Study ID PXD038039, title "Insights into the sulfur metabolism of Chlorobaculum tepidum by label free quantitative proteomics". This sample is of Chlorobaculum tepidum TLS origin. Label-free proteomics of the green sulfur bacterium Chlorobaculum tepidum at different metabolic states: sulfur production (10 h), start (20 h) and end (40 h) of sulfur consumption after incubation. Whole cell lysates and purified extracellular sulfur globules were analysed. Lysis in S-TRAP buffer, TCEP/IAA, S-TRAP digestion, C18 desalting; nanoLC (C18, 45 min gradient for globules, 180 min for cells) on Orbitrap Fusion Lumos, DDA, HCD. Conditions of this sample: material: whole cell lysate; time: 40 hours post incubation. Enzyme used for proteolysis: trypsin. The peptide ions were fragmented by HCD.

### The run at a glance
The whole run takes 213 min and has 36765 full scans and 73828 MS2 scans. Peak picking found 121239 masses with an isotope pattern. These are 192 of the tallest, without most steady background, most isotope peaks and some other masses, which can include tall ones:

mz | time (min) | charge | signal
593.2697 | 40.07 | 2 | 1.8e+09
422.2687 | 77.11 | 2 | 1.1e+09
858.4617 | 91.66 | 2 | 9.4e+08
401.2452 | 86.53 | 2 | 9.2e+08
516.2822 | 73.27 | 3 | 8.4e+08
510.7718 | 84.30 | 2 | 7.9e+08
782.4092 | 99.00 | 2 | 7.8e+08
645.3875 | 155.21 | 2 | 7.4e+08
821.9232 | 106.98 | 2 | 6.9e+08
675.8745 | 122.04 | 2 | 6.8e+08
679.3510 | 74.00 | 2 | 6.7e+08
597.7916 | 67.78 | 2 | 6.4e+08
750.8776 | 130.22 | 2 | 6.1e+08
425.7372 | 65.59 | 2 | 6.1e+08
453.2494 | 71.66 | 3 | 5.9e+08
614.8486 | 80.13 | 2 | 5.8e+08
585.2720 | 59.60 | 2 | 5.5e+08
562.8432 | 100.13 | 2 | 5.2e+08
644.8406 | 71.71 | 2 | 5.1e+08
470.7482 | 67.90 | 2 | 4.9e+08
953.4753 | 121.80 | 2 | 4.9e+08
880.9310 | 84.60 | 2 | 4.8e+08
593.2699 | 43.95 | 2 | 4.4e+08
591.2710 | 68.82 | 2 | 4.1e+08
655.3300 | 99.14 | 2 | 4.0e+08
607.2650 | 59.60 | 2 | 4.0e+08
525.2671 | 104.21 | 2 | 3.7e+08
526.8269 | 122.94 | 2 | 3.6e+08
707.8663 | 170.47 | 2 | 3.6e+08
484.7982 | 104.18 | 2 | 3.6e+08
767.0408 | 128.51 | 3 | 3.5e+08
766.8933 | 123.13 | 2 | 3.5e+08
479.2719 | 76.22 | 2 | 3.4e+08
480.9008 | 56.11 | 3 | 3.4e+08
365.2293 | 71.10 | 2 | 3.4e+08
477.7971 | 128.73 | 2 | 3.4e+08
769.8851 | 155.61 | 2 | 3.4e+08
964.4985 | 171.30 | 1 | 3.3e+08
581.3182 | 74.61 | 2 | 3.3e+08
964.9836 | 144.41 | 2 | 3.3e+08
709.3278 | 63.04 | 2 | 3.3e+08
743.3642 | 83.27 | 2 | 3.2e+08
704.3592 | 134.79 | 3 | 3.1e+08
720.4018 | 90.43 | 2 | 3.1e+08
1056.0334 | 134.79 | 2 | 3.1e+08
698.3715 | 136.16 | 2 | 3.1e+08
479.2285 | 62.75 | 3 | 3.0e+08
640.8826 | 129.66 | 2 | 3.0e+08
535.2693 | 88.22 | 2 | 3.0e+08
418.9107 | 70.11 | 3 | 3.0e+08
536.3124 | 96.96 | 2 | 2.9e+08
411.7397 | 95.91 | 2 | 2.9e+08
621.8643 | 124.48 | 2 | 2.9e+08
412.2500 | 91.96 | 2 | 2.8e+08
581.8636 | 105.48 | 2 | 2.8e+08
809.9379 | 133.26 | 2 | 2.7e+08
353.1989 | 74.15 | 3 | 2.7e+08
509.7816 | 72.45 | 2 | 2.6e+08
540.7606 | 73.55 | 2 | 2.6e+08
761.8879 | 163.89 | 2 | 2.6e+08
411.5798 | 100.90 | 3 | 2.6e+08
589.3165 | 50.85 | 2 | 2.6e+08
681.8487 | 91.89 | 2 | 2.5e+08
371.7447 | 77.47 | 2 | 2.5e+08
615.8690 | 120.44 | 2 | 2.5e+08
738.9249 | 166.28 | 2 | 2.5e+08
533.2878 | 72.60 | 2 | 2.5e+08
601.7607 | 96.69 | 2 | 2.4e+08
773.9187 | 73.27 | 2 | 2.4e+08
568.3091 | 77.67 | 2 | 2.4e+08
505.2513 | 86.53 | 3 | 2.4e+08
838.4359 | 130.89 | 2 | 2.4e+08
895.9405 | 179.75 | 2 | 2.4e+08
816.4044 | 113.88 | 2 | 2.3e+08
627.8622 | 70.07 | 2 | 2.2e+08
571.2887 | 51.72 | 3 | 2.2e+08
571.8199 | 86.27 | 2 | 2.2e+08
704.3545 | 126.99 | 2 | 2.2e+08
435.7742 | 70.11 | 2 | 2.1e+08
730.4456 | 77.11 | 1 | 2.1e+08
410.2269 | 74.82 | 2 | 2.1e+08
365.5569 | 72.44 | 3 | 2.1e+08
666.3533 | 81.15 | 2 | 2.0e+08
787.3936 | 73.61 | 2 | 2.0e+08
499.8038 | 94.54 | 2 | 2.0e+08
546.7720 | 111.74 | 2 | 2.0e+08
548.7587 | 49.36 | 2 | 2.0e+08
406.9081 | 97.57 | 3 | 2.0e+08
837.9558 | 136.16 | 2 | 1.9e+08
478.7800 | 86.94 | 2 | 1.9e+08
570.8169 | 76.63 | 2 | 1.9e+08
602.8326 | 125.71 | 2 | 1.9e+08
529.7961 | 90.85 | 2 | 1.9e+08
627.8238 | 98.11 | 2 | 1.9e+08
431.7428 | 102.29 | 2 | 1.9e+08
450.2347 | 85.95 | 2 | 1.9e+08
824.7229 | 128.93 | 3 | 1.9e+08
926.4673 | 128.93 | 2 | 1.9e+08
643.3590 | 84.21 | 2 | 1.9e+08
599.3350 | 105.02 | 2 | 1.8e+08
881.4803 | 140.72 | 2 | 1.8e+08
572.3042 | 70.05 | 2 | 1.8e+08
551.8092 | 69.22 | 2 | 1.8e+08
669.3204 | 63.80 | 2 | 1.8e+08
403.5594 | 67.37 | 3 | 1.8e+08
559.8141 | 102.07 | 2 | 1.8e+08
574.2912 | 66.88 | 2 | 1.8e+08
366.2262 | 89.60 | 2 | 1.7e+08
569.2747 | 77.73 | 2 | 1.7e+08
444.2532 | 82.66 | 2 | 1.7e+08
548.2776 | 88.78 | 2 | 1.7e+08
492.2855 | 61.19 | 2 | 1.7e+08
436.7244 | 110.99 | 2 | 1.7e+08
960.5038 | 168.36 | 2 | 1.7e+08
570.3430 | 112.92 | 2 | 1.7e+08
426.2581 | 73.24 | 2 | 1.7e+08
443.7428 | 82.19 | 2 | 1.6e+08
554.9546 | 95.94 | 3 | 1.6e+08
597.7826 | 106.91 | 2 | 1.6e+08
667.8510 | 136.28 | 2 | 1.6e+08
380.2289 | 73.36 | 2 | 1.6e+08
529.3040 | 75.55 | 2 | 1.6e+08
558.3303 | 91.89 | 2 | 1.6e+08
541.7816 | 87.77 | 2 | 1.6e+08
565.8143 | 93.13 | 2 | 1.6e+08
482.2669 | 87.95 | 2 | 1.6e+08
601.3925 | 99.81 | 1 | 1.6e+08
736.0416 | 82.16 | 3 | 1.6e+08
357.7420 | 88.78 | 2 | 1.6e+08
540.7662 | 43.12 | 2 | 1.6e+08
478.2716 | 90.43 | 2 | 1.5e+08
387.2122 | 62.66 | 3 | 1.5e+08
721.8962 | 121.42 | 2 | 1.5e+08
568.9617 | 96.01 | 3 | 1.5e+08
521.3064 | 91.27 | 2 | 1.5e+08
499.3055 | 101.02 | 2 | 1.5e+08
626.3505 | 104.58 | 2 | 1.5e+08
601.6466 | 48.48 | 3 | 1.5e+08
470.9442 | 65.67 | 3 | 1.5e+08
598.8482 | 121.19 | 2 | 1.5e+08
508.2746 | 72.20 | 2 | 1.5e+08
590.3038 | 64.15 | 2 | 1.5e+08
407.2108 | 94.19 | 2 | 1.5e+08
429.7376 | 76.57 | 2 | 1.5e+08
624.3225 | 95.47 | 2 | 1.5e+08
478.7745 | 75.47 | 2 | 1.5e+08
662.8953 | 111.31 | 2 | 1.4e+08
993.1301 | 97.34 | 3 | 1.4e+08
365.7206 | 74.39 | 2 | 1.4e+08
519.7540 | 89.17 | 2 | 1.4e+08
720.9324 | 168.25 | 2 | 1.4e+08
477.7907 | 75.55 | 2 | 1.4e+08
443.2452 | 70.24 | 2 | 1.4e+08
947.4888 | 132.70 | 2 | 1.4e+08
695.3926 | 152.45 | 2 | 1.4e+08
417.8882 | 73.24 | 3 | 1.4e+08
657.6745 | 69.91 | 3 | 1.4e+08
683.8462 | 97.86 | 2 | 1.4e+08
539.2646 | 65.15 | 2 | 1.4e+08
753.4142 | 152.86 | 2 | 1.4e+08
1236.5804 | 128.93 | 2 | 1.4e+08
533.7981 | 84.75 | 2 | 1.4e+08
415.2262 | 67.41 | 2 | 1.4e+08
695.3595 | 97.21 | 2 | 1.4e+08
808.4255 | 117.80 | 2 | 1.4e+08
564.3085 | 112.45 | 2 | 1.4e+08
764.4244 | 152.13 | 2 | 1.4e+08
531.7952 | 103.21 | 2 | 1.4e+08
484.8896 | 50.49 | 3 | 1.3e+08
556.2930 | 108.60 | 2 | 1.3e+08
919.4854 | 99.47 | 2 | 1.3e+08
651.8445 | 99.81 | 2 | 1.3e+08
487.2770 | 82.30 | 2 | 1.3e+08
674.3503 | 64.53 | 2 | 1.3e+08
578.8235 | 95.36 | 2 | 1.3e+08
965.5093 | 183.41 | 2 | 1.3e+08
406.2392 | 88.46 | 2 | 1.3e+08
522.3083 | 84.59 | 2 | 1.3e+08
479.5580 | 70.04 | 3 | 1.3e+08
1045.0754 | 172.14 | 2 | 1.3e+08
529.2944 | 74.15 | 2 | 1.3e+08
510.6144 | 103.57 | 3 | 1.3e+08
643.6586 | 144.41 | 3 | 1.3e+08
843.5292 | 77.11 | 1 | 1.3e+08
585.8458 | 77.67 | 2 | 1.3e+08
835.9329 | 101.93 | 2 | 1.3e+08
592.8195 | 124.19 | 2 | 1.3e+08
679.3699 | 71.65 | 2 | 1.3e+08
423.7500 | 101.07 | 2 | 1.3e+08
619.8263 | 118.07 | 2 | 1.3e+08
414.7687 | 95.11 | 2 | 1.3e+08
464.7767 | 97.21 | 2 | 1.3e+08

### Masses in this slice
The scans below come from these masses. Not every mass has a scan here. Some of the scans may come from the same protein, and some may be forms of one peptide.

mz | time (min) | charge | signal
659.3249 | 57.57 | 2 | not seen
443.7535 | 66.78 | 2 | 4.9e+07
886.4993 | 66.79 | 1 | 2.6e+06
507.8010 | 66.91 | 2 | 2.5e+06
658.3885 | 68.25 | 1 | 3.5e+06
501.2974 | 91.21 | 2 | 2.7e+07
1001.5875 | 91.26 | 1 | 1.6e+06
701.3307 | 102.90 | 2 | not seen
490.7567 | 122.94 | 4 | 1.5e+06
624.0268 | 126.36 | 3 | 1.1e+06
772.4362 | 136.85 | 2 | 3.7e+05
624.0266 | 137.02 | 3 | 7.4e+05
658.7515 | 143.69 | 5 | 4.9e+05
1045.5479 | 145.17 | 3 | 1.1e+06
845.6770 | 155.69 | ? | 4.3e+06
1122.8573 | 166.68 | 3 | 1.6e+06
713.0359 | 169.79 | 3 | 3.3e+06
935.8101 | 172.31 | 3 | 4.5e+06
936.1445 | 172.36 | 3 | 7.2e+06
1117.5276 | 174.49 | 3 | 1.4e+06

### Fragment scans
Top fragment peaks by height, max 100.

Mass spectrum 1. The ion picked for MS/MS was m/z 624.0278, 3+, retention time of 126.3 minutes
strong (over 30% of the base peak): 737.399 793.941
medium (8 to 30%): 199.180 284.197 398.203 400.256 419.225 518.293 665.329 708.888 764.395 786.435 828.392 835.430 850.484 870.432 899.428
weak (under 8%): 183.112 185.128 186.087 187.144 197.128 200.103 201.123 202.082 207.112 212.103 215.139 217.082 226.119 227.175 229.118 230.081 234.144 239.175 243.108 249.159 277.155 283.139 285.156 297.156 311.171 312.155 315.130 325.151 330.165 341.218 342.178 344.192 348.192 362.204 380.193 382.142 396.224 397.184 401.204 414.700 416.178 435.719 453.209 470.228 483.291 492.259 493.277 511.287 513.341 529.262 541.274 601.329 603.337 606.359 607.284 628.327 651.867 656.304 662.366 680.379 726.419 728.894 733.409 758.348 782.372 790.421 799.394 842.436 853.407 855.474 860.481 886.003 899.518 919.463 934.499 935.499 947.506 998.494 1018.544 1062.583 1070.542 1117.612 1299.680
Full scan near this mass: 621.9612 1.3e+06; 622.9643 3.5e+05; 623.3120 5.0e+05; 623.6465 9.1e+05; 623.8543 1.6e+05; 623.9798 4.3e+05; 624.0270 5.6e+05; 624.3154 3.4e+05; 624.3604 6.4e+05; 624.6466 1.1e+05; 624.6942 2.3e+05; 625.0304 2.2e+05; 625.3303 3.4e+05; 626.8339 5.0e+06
Peak assignments:
603.337 → y11^2
651.867 → y12^2 +P
680.379 → y13^2 +G
708.888 → y14^2 +G
737.399 → y15^2 +G
793.941 → y16^2 +I
850.484 → y17^2 +I
886.003 → y18^2 +A
284.197 → b3 +VAI
860.481 → y7-17
947.506 → y8-17
1117.612 → y10-17
212.103 → internal GGP
226.119 → internal GPA
283.139 → internal GGPA
285.156 → internal IGGG
341.218 → internal IIGG
Putative peptide: VAIIGGGPAGLSAAYQLRR
Confidence: highly likely
Source protein: Iron-sulfur cluster-binding protein, gltD family (CT2247, Q8KAB6)
Likely interfering peptide: LTDAQVGNAVAYM(ox)VGQSK (3+), giving b2 215.139, y2 234.144, b3 330.165, y3 362.204, b4 401.204, y4 419.225, y5 518.293, b5 529.262, b6 628.327, y6 665.329, b8 799.394, y7 828.392, b9 870.432, y8 899.428, y9 998.494

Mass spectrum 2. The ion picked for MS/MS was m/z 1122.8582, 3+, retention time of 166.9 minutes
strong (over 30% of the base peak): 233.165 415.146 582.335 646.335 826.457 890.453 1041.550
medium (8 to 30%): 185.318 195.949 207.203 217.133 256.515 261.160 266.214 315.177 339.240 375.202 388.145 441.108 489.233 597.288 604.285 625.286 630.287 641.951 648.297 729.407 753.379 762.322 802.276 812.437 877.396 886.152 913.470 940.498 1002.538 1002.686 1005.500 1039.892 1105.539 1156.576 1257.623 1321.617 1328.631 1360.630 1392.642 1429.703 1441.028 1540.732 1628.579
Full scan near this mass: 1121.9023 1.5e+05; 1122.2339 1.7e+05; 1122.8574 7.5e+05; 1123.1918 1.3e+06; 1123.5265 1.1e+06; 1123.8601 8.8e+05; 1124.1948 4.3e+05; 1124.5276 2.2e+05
Peak assignments:
646.335 → y6
890.453 → y8 +PF
1105.539 → y10 +TN
1321.617 → y12 +TD
1392.642 → y13 +A
261.160 → b2 +FL
375.202 → b3 +N
648.297 → b6 +GTD
315.177 → y3-64
582.335 → y6-64
729.407 → y7-64
826.457 → y8-64
940.498 → y9-64
1041.550 → y10-64
1156.576 → y11-64
1257.623 → y12-64
1429.703 → y14-64
630.287 → b6-18
1540.732 → b15-18
233.165 → a2
339.240 → internal PLK
388.145 → internal NGTD
415.146 → internal DPSD
Putative peptide: FLNGTDPSDDPLKSAWETATDTNPFPAVM(ox)GR
Confidence: highly likely
Source protein: Iron-sulfur cluster-binding protein, gltD family (CT2247, Q8KAB6)

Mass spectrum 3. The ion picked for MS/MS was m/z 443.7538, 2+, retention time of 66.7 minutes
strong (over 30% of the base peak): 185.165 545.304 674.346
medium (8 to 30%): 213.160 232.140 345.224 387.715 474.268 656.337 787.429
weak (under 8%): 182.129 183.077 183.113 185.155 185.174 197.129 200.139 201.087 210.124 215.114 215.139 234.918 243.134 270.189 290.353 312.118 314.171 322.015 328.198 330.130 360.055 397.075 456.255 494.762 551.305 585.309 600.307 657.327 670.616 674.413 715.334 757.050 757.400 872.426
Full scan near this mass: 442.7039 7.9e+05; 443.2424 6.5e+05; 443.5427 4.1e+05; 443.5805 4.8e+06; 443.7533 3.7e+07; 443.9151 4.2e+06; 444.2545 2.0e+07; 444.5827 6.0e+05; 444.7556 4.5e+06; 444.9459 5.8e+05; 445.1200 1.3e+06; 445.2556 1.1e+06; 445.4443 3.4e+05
Peak assignments:
232.140 → y2 +GR
345.224 → y3 +I
474.268 → y4 +E
545.304 → y5 +A
674.346 → y6 +E
787.429 → y7 +L
213.160 → b2 +VL
215.114 → y2-17
328.198 → y3-17
456.255 → y4-18
656.337 → y6-18
185.165 → a2
183.077 → internal EA-18
201.087 → internal EA
215.139 → internal LE-28
243.134 → internal LE
312.118 → internal EAE-18
314.171 → internal LEA
330.130 → internal EAE
Putative peptide: VLEAEIGR
Confidence: almost certain
Source protein: Iron-sulfur cluster-binding protein, gltD family (CT2247, Q8KAB6)

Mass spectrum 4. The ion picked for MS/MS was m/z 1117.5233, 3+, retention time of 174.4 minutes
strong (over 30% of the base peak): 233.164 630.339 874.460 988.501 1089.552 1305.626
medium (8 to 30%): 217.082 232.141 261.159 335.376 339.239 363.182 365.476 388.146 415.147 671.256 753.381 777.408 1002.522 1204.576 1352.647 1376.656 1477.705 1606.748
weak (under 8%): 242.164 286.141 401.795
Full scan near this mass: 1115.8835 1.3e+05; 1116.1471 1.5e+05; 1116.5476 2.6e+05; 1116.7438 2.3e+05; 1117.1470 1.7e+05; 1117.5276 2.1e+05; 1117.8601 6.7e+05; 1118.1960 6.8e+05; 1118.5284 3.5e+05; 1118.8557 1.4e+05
Relative to scan 2, this peptide measures about 16.00 Da lighter. Recurring here: that scan's b2. Shifted by that mass: that scan's y6 to 630.339, y8 to 874.460, y10 to 1089.552, y12 to 1305.626, y13 to 1376.656.
Peak assignments:
232.141 → y2 +GR
363.182 → y3 +M
630.339 → y6 +PAV
777.408 → y7 +F
874.460 → y8 +P
988.501 → y9 +N
1089.552 → y10 +T
1204.576 → y11 +D
1305.626 → y12 +T
1376.656 → y13 +A
1477.705 → y14 +T
1606.748 → y15 +E
261.159 → b2 +FL
233.164 → a2
217.082 → internal TD
339.239 → internal PLK
388.146 → internal NGTD
415.147 → internal DPSD
Putative peptide: FLNGTDPSDDPLKSAWETATDTNPFPAVMGR
Confidence: highly likely
Source protein: Iron-sulfur cluster-binding protein, gltD family (CT2247, Q8KAB6)

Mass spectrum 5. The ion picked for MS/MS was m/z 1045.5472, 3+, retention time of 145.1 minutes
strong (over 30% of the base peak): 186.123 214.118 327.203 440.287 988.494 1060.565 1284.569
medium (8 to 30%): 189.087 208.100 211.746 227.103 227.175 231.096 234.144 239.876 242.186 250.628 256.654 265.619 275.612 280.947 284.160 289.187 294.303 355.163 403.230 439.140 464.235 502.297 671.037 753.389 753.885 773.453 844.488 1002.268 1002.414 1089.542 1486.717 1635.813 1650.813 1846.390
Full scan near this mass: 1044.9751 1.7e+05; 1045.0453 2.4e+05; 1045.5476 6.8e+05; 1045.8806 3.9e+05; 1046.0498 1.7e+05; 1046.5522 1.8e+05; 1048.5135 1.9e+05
Peak assignments:
234.144 → y2 +SK
464.235 → y4 +TE
988.494 → y9
1089.542 → y10 +T
189.087 → b2 +TS
753.389 → b14^2
284.160 → b3-18
753.885 → b14^2 13C
Putative peptide: TSIKPEVVVGNHDELLEALTPEQAVTESK at M+1
Confidence: about even
Source protein: a variant or close relative of Iron-sulfur cluster-binding protein, gltD family (CT2247, Q8KAB6), if the peptide is right

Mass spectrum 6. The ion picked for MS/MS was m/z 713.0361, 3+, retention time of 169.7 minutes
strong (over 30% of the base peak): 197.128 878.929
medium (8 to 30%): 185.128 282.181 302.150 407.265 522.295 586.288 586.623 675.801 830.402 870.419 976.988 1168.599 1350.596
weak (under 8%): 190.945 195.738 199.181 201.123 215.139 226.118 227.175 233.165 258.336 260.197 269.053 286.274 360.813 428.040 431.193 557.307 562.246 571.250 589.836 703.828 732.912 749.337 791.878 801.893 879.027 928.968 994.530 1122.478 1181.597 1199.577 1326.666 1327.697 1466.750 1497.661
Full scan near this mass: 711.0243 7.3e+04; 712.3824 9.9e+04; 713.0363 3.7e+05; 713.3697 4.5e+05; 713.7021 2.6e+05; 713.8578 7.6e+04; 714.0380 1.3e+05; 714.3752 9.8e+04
Peak assignments:
260.197 → y2 +LK
407.265 → y3 +F
1168.599 → y11
1326.666 → y13 +GT
801.893 → y15^2 +FE
830.402 → y16^2 +G
878.929 → y17^2 +P
976.988 → y19^2 +PV
185.128 → b2 +AL
282.181 → b3 +P
870.419 → y17-17^2
197.128 → internal PV
226.118 → internal PGA
302.150 → internal PGF
431.193 → internal PGFE
Putative peptide: ALPVPGFEGTPGATNAIDFLK with a sodium ion in place of a proton (+21.982 Da); the site is not settled
Confidence: about even
Source protein: Iron-sulfur cluster-binding protein, gltD family (CT2247, Q8KAB6), if the peptide is right

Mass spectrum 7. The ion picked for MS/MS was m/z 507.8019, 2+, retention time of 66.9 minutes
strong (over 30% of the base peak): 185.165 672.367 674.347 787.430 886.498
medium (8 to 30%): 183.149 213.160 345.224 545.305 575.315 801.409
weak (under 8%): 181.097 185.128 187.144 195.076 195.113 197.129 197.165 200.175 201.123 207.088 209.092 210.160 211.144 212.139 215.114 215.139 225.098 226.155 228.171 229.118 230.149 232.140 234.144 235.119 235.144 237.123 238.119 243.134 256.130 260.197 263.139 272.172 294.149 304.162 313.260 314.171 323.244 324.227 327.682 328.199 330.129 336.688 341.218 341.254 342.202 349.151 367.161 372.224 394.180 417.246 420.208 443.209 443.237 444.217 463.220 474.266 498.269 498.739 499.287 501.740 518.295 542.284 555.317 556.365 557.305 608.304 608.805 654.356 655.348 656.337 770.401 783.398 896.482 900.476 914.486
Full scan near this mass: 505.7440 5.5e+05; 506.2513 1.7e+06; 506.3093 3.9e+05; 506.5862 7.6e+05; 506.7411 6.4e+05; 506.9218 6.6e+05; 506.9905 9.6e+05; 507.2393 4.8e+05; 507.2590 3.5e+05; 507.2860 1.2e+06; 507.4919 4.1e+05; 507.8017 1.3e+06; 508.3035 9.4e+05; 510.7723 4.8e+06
Relative to scan 3, the neutral mass is about 128.10 Da heavier. Recurring here: scan 3's y2, y3, y4, y5, y6 and y7. Shifted by that mass: that scan's b2 to 341.254 (b3 here).
Peak assignments:
232.140 → y2 +GR
345.224 → y3 +I
474.266 → y4 +E
545.305 → y5 +A
674.347 → y6 +E
787.430 → y7 +L
886.498 → y8 +V
228.171 → b2 +KV
341.254 → b3 +L
215.114 → y2-17
328.199 → y3-17
656.337 → y6-18
770.401 → y7-17
210.160 → b2-18
211.144 → b2-17
323.244 → b3-18
324.227 → b3-17
200.175 → a2
313.260 → a3
499.287 → p-17^2
215.139 → internal LE-28
243.134 → internal LE
314.171 → internal LEA
330.129 → internal EAE
Putative peptide: KVLEAEIGR
Confidence: almost certain
Source protein: Iron-sulfur cluster-binding protein, gltD family (CT2247, Q8KAB6)
Likely interfering peptide: LVEPGTIER (2+), giving b2 213.160, y2 304.162, b3 342.202, y3 417.246, y4 518.295, y5 575.315, y6 672.367, y7 801.409, y8 900.476

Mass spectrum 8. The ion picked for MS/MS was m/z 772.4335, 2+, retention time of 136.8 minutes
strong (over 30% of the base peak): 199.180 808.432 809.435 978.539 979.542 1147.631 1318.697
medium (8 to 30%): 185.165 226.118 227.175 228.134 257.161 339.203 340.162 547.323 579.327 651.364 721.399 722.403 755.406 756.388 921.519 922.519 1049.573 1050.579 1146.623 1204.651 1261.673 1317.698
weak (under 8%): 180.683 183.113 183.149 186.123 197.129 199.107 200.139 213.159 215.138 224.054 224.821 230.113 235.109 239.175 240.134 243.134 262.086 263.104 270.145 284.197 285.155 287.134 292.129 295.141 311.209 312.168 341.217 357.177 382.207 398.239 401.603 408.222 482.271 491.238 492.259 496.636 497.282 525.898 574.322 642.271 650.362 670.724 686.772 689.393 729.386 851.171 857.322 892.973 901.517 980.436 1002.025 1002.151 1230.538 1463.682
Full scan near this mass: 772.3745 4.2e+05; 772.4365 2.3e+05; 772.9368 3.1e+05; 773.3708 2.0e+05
Peak assignments:
579.327 → y4
650.362 → y5 +A
721.399 → y6 +A
808.432 → y7 +S
921.519 → y8 +L
978.539 → y9 +G
1049.573 → y10 +A
1146.623 → y11 +P
1317.698 → y14 +GGG
227.175 → b2 +II
284.197 → b3 +G
341.217 → b4 +G
398.239 → b5 +G
199.180 → a2
226.118 → internal GPA
228.134 → internal IGG
230.113 → internal SAA
285.155 → internal IGGG
339.203 → internal PAGL
Putative peptide: IIGGGPAGLSAAYQLR
Confidence: almost certain
Source protein: Iron-sulfur cluster-binding protein, gltD family (CT2247, Q8KAB6)

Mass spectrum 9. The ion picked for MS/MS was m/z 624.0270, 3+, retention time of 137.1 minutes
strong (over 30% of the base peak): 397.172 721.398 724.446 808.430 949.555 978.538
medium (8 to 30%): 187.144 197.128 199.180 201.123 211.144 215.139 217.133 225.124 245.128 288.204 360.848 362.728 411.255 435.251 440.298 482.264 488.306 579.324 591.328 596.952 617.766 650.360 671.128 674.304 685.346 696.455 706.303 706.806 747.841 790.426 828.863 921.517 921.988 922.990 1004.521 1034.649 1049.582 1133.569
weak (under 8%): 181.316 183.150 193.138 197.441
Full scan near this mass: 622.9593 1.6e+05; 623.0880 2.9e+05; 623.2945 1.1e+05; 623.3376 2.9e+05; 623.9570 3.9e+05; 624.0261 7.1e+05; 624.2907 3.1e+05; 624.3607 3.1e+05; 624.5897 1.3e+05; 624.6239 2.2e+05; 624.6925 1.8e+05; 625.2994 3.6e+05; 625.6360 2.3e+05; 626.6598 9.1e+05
Relative to scan 8, the neutral mass is about 326.21 Da heavier. Recurring here: scan 8's y4, y5, y6, y7, y8, y9 and y10. Moved by the same mass: scan 8's b5 to 724.446 (b8 here).
Peak assignments:
288.204 → y2 +LR
579.324 → y4 +YQ
650.360 → y5 +A
721.398 → y6 +A
808.430 → y7 +S
921.517 → y8 +L
978.538 → y9 +G
1049.582 → y10 +A
440.298 → b4
724.446 → b8
362.728 → b8^2
411.255 → b9^2 +P
949.555 → b11 +AG
790.426 → y7-18
696.455 → a8
201.123 → internal LS
Putative peptide: RVAIIGGGPAGLSAAYQLR
Confidence: almost certain
Source protein: Iron-sulfur cluster-binding protein, gltD family (CT2247, Q8KAB6)

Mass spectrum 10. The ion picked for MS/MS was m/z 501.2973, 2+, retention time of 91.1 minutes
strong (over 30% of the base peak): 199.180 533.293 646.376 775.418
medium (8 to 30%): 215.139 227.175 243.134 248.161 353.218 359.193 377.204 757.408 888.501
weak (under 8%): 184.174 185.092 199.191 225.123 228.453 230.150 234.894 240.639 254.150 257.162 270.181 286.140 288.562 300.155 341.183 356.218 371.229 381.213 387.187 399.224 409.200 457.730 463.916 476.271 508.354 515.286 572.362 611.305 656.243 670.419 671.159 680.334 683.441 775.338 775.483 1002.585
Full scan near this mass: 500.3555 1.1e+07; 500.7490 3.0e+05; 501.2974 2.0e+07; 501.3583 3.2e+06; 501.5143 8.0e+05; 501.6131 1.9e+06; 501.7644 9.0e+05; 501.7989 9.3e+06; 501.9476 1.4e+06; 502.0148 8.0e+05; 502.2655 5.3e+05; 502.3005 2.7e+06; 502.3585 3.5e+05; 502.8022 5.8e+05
Peak assignments:
248.161 → y2 +TK
377.204 → y3 +E
476.271 → y4 +V
533.293 → y5 +G
646.376 → y6 +L
775.418 → y7 +E
888.501 → y8 +I
227.175 → b2 +II
356.218 → b3 +E
230.150 → y2-18
359.193 → y3-18
515.286 → y5-18
757.408 → y7-18
199.180 → a2
215.139 → internal IE-28
225.123 → internal IE-18
243.134 → internal IE
270.181 → internal LGV
286.140 → internal GVE
300.155 → internal ELG
387.187 → internal GVET
399.224 → internal ELGV
Putative peptide: IIELGVETK
Confidence: almost certain
Source protein: Iron-sulfur cluster-binding protein, gltD family (CT2247, Q8KAB6)

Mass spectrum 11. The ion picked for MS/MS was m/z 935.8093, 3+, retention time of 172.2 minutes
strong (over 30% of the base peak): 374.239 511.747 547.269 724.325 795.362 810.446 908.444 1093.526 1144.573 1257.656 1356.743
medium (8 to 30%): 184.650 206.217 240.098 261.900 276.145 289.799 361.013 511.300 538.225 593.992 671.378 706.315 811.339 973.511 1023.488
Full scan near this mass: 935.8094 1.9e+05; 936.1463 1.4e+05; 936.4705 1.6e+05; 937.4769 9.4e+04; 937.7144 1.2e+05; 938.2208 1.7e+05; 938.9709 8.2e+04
Peak assignments:
374.239 → y3 +NLK
511.300 → y4 +H
810.446 → y7 +GIE
973.511 → y8 +Y
1144.573 → y10 +GN
1257.656 → y11 +L
538.225 → b5
724.325 → b7 +SV
795.362 → b8 +A
908.444 → b9 +I
511.747 → b10^2 +N
1093.526 → b11 +A
547.269 → b11^2
276.145 → b3-18
706.315 → b7-18
Putative peptide: GVHDESVAINAVEQVLGNYGIEHNLK
Confidence: almost certain
Source protein: Iron-sulfur cluster-binding protein, gltD family (CT2247, Q8KAB6)

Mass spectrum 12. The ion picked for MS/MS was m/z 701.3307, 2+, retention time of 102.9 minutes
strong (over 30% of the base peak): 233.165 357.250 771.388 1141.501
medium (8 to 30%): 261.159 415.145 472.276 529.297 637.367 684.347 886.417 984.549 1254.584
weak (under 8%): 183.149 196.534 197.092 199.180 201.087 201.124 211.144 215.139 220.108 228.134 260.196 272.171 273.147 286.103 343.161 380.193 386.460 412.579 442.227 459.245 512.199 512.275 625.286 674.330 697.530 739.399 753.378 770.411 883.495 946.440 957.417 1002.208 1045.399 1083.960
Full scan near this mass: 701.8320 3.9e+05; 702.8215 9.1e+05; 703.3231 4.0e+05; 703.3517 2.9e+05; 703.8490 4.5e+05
Peak assignments:
260.196 → y2 +LK
357.250 → y3 +P
472.276 → y4 +D
674.330 → y6 +SD
771.388 → y7 +P
886.417 → y8 +D
1141.501 → y11 +N(-nh3)GT
1254.584 → y12 +L
261.159 → b2 +FL
753.378 → y7-18
233.165 → a2
183.149 → internal PL-28
211.144 → internal PL
415.145 → internal DPSD
512.199 → internal PSDDP
625.286 → internal PSDDPL
Putative peptide: FLN(-nh3)GTDPSDDPLK
Confidence: more likely than not
Source protein: Iron-sulfur cluster-binding protein, gltD family (CT2247, Q8KAB6), if the peptide is right

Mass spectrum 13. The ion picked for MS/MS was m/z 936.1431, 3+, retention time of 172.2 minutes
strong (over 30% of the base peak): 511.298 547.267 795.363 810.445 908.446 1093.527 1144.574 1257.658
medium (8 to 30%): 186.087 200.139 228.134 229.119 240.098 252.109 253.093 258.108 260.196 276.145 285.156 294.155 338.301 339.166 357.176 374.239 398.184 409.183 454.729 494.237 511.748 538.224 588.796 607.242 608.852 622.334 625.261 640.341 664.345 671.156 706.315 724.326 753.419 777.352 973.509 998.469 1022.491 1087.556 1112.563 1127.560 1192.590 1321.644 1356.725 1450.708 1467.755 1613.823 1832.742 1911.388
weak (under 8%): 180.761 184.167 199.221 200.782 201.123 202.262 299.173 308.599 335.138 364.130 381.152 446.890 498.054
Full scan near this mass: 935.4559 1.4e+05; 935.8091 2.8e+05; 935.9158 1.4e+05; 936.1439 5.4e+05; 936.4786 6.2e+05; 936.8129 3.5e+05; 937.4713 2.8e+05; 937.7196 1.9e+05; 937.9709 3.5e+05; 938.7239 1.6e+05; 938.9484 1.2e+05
Peak assignments:
260.196 → y2 +LK
374.239 → y3 +N
511.298 → y4 +H
640.341 → y5 +E
753.419 → y6 +I
810.445 → y7 +G
973.509 → y8 +Y
1087.556 → y9 +N
1144.574 → y10 +G
1257.658 → y11 +L
1356.725 → y12 +V
1613.823 → y14 +EQ
294.155 → b3 +GVH
409.183 → b4 +D
538.224 → b5 +E
625.261 → b6 +S
724.326 → b7 +V
795.363 → b8 +A
398.184 → b8^2
908.446 → b9 +I
454.729 → b9^2
1022.491 → b10 +N
511.748 → b10^2
1093.527 → b11 +A
547.267 → b11^2
1192.590 → b12 +V
1321.644 → b13 +E
622.334 → y5-18
1467.755 → y13-17
276.145 → b3-18
607.242 → b6-18
706.315 → b7-18
777.352 → b8-18
186.087 → internal NA
200.139 → internal IN-28
201.123 → internal VE-28
228.134 → internal IN
229.119 → internal VE
240.098 → internal EQ-18
252.109 → internal HN
253.093 → internal HD
258.108 → internal EQ
285.156 → internal NAV
299.173 → internal AIN
339.166 → internal VEQ-18
357.176 → internal VEQ
381.152 → internal EHN
494.237 → internal IEHN
Putative peptide: GVHDESVAINAVEQVLGNYGIEHNLK at M+1
Confidence: almost certain
Source protein: Iron-sulfur cluster-binding protein, gltD family (CT2247, Q8KAB6)

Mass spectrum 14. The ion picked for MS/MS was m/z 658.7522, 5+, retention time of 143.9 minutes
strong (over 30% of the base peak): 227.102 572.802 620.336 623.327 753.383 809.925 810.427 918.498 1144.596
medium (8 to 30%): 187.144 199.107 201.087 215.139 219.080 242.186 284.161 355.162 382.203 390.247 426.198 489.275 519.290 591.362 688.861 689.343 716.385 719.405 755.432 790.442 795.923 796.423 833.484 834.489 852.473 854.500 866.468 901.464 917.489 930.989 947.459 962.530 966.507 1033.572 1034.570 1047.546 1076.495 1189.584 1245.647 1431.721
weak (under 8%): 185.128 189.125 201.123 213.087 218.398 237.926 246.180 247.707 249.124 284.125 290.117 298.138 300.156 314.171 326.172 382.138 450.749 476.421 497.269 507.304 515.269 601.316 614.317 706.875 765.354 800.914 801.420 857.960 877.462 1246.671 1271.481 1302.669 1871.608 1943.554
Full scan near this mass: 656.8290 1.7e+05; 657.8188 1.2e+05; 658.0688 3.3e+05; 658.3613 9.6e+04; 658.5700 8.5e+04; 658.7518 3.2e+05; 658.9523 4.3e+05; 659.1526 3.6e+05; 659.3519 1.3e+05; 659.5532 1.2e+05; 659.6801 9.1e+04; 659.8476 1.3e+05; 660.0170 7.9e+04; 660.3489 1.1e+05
Peak assignments:
390.247 → y3 +SKR
519.290 → y4 +E
620.336 → y5 +T
719.405 → y6 +V
790.442 → y7 +A
918.498 → y8 +Q
1047.546 → y9 +E
1144.596 → y10 +P
572.802 → y10^2
382.203 → y10^3
1245.647 → y11 +T
623.327 → y11^2
755.432 → b7
854.500 → b8 +V
688.861 → b13^2
753.383 → b14^2 +E
809.925 → b15^2 +L
866.468 → b16^2 +L
930.989 → b17^2 +E
966.507 → b18^2 +A
450.749 → y8-18^2
515.269 → y9-18^2
614.317 → y11-18^2
706.875 → y13-17^2
284.161 → b3-18
800.914 → b15-18^2
801.420 → b15-17^2
857.960 → b16-17^2
185.128 → internal AL
187.144 → internal LT-28
199.107 → internal TP
201.087 → internal EA
201.123 → internal SI
215.139 → internal LT
227.102 → internal PE
242.186 → internal IK
314.171 → internal LEA
326.172 → internal PEV
355.162 → internal PEQ
382.138 → internal HDE
426.198 → internal PEQA
810.427 → b15^2 13C
Putative peptide: TSIKPEVVVGNHDELLEALTPEQAVTESKR
Confidence: almost certain
Source protein: a variant or close relative of Iron-sulfur cluster-binding protein, gltD family (CT2247, Q8KAB6)

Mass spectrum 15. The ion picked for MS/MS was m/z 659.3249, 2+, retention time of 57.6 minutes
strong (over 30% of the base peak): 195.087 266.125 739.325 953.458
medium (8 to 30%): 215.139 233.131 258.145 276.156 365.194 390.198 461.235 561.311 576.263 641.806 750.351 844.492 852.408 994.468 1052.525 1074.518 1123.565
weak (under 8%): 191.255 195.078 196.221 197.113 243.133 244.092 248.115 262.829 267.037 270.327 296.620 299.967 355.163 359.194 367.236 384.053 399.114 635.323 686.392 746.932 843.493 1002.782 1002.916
Peak assignments:
276.156 → y2 +EK
390.198 → y3 +N
461.235 → y4 +A
576.263 → y5 +D
739.325 → y6 +Y
852.408 → y7 +I
953.458 → y8 +T
1052.525 → y9 +V
1123.565 → y10 +A
195.087 → b2 +GH
266.125 → b3 +A
365.194 → b4 +V
258.145 → y2-18
248.115 → b3-18
561.311 → b6-18
215.139 → internal TI
244.092 → internal NE
Putative peptide: GHAVTIYDANEK
Confidence: almost certain
Source protein: Iron-sulfur cluster-binding protein, gltD family (CT2247, Q8KAB6)

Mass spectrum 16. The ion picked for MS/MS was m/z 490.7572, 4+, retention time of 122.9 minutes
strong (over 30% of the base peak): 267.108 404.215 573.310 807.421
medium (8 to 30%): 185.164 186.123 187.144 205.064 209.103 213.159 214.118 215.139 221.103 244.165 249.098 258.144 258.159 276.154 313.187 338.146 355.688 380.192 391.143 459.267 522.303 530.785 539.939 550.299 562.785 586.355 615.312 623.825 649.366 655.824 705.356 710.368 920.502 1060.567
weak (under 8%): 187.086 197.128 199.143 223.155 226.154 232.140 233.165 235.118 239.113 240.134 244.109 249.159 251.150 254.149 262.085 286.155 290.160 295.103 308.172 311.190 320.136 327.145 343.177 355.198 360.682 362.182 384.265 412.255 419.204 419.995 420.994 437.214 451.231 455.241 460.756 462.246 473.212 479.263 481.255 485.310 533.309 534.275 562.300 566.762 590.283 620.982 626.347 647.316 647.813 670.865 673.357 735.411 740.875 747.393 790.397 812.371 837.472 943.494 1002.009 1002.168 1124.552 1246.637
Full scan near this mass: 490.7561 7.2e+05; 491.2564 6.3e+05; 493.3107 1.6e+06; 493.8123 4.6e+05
Peak assignments:
232.140 → y2 +GR
459.267 → y4 +NL
573.310 → y5 +N
710.368 → y6 +H
355.688 → y6^2
807.421 → y7 +P
404.215 → y7^2
920.502 → y8 +L
460.756 → y8^2
534.275 → y9^2 +M(ox)
1124.552 → y10 +G
562.785 → y10^2
655.824 → y11^2 +W
705.356 → y12^2 +V
740.875 → y13^2 +A
539.939 → y14^3 +H
213.159 → b2 +VI
479.263 → b4 +EH
240.134 → b4^2
550.299 → b5 +A
649.366 → b6 +V
790.397 → y7-17
1060.567 → y10-64
530.785 → y10-64^2
1246.637 → y11-64
623.825 → y11-64^2
647.316 → y11-17^2
673.357 → y12-64^2
185.164 → a2
522.303 → a5
205.064 → internal GM(ox)
209.103 → internal HA
235.118 → internal PH
239.113 → internal EH-28
244.109 → internal WG
249.098 → internal EH-18
258.159 → internal VW-28
267.108 → internal EH
286.155 → internal VW
308.172 → internal HAV
320.136 → internal EHA-18
338.146 → internal EHA
343.177 → internal VWG
362.182 → internal IEH-18
380.192 → internal IEH
391.143 → internal WGM(ox)
437.214 → internal EHAV
451.231 → internal IEHA
462.246 → internal LPHN
647.813 → y11-17^2 13C
Putative peptide: VIEHAVWGM(ox)LPHNNLGR at M+1
Confidence: highly likely
Source protein: Large ribosomal subunit protein uL13 (rplM, Q8KBK4)

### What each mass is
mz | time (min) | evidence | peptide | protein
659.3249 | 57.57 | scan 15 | GHAVTIYDANEK | Iron-sulfur cluster-binding protein, gltD family (Q8KAB6)
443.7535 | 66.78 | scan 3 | VLEAEIGR | Iron-sulfur cluster-binding protein, gltD family (Q8KAB6)
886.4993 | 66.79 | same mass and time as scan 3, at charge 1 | VLEAEIGR | Iron-sulfur cluster-binding protein, gltD family (Q8KAB6)
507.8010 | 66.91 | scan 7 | KVLEAEIGR | Iron-sulfur cluster-binding protein, gltD family (Q8KAB6)
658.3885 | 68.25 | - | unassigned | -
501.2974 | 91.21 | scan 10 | IIELGVETK | Iron-sulfur cluster-binding protein, gltD family (Q8KAB6)
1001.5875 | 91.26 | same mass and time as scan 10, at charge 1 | IIELGVETK | Iron-sulfur cluster-binding protein, gltD family (Q8KAB6)
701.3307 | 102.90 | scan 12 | FLN(-nh3)GTDPSDDPLK (uncertain) | Iron-sulfur cluster-binding protein, gltD family (Q8KAB6), if the peptide is right
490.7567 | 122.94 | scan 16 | VIEHAVWGM(ox)LPHNNLGR at M+1 | rplM
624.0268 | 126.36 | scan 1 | VAIIGGGPAGLSAAYQLRR | Iron-sulfur cluster-binding protein, gltD family (Q8KAB6)
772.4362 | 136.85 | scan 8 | IIGGGPAGLSAAYQLR | Iron-sulfur cluster-binding protein, gltD family (Q8KAB6)
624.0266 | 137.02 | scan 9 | RVAIIGGGPAGLSAAYQLR | Iron-sulfur cluster-binding protein, gltD family (Q8KAB6)
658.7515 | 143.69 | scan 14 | TSIKPEVVVGNHDELLEALTPEQAVTESKR | a variant or close relative of Iron-sulfur cluster-binding protein, gltD family (Q8KAB6)
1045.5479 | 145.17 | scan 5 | TSIKPEVVVGNHDELLEALTPEQAVTESK at M+1 (uncertain) | a variant or close relative of Iron-sulfur cluster-binding protein, gltD family (Q8KAB6), if the peptide is right
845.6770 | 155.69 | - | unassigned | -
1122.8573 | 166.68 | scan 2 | FLNGTDPSDDPLKSAWETATDTNPFPAVM(ox)GR | Iron-sulfur cluster-binding protein, gltD family (Q8KAB6)
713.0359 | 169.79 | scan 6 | ALPVPGFEGTPGATNAIDFLK plus a sodium ion in place of a proton (+21.982 Da), site not determined (only a guess) | Iron-sulfur cluster-binding protein, gltD family (Q8KAB6), if the peptide is right
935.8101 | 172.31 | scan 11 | GVHDESVAINAVEQVLGNYGIEHNLK | Iron-sulfur cluster-binding protein, gltD family (Q8KAB6)
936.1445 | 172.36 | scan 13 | GVHDESVAINAVEQVLGNYGIEHNLK at M+1 | Iron-sulfur cluster-binding protein, gltD family (Q8KAB6)
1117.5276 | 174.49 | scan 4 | FLNGTDPSDDPLKSAWETATDTNPFPAVMGR | Iron-sulfur cluster-binding protein, gltD family (Q8KAB6)

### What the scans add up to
- Scans 1, 2, 3, 4, 7, 8, 9, 10, 11, 13, 14 and 15: 10 peptides of Iron-sulfur cluster-binding protein, gltD family (CT2247, Q8KAB6) or of its close relatives. Scans 5, 6 and 12 may belong here too.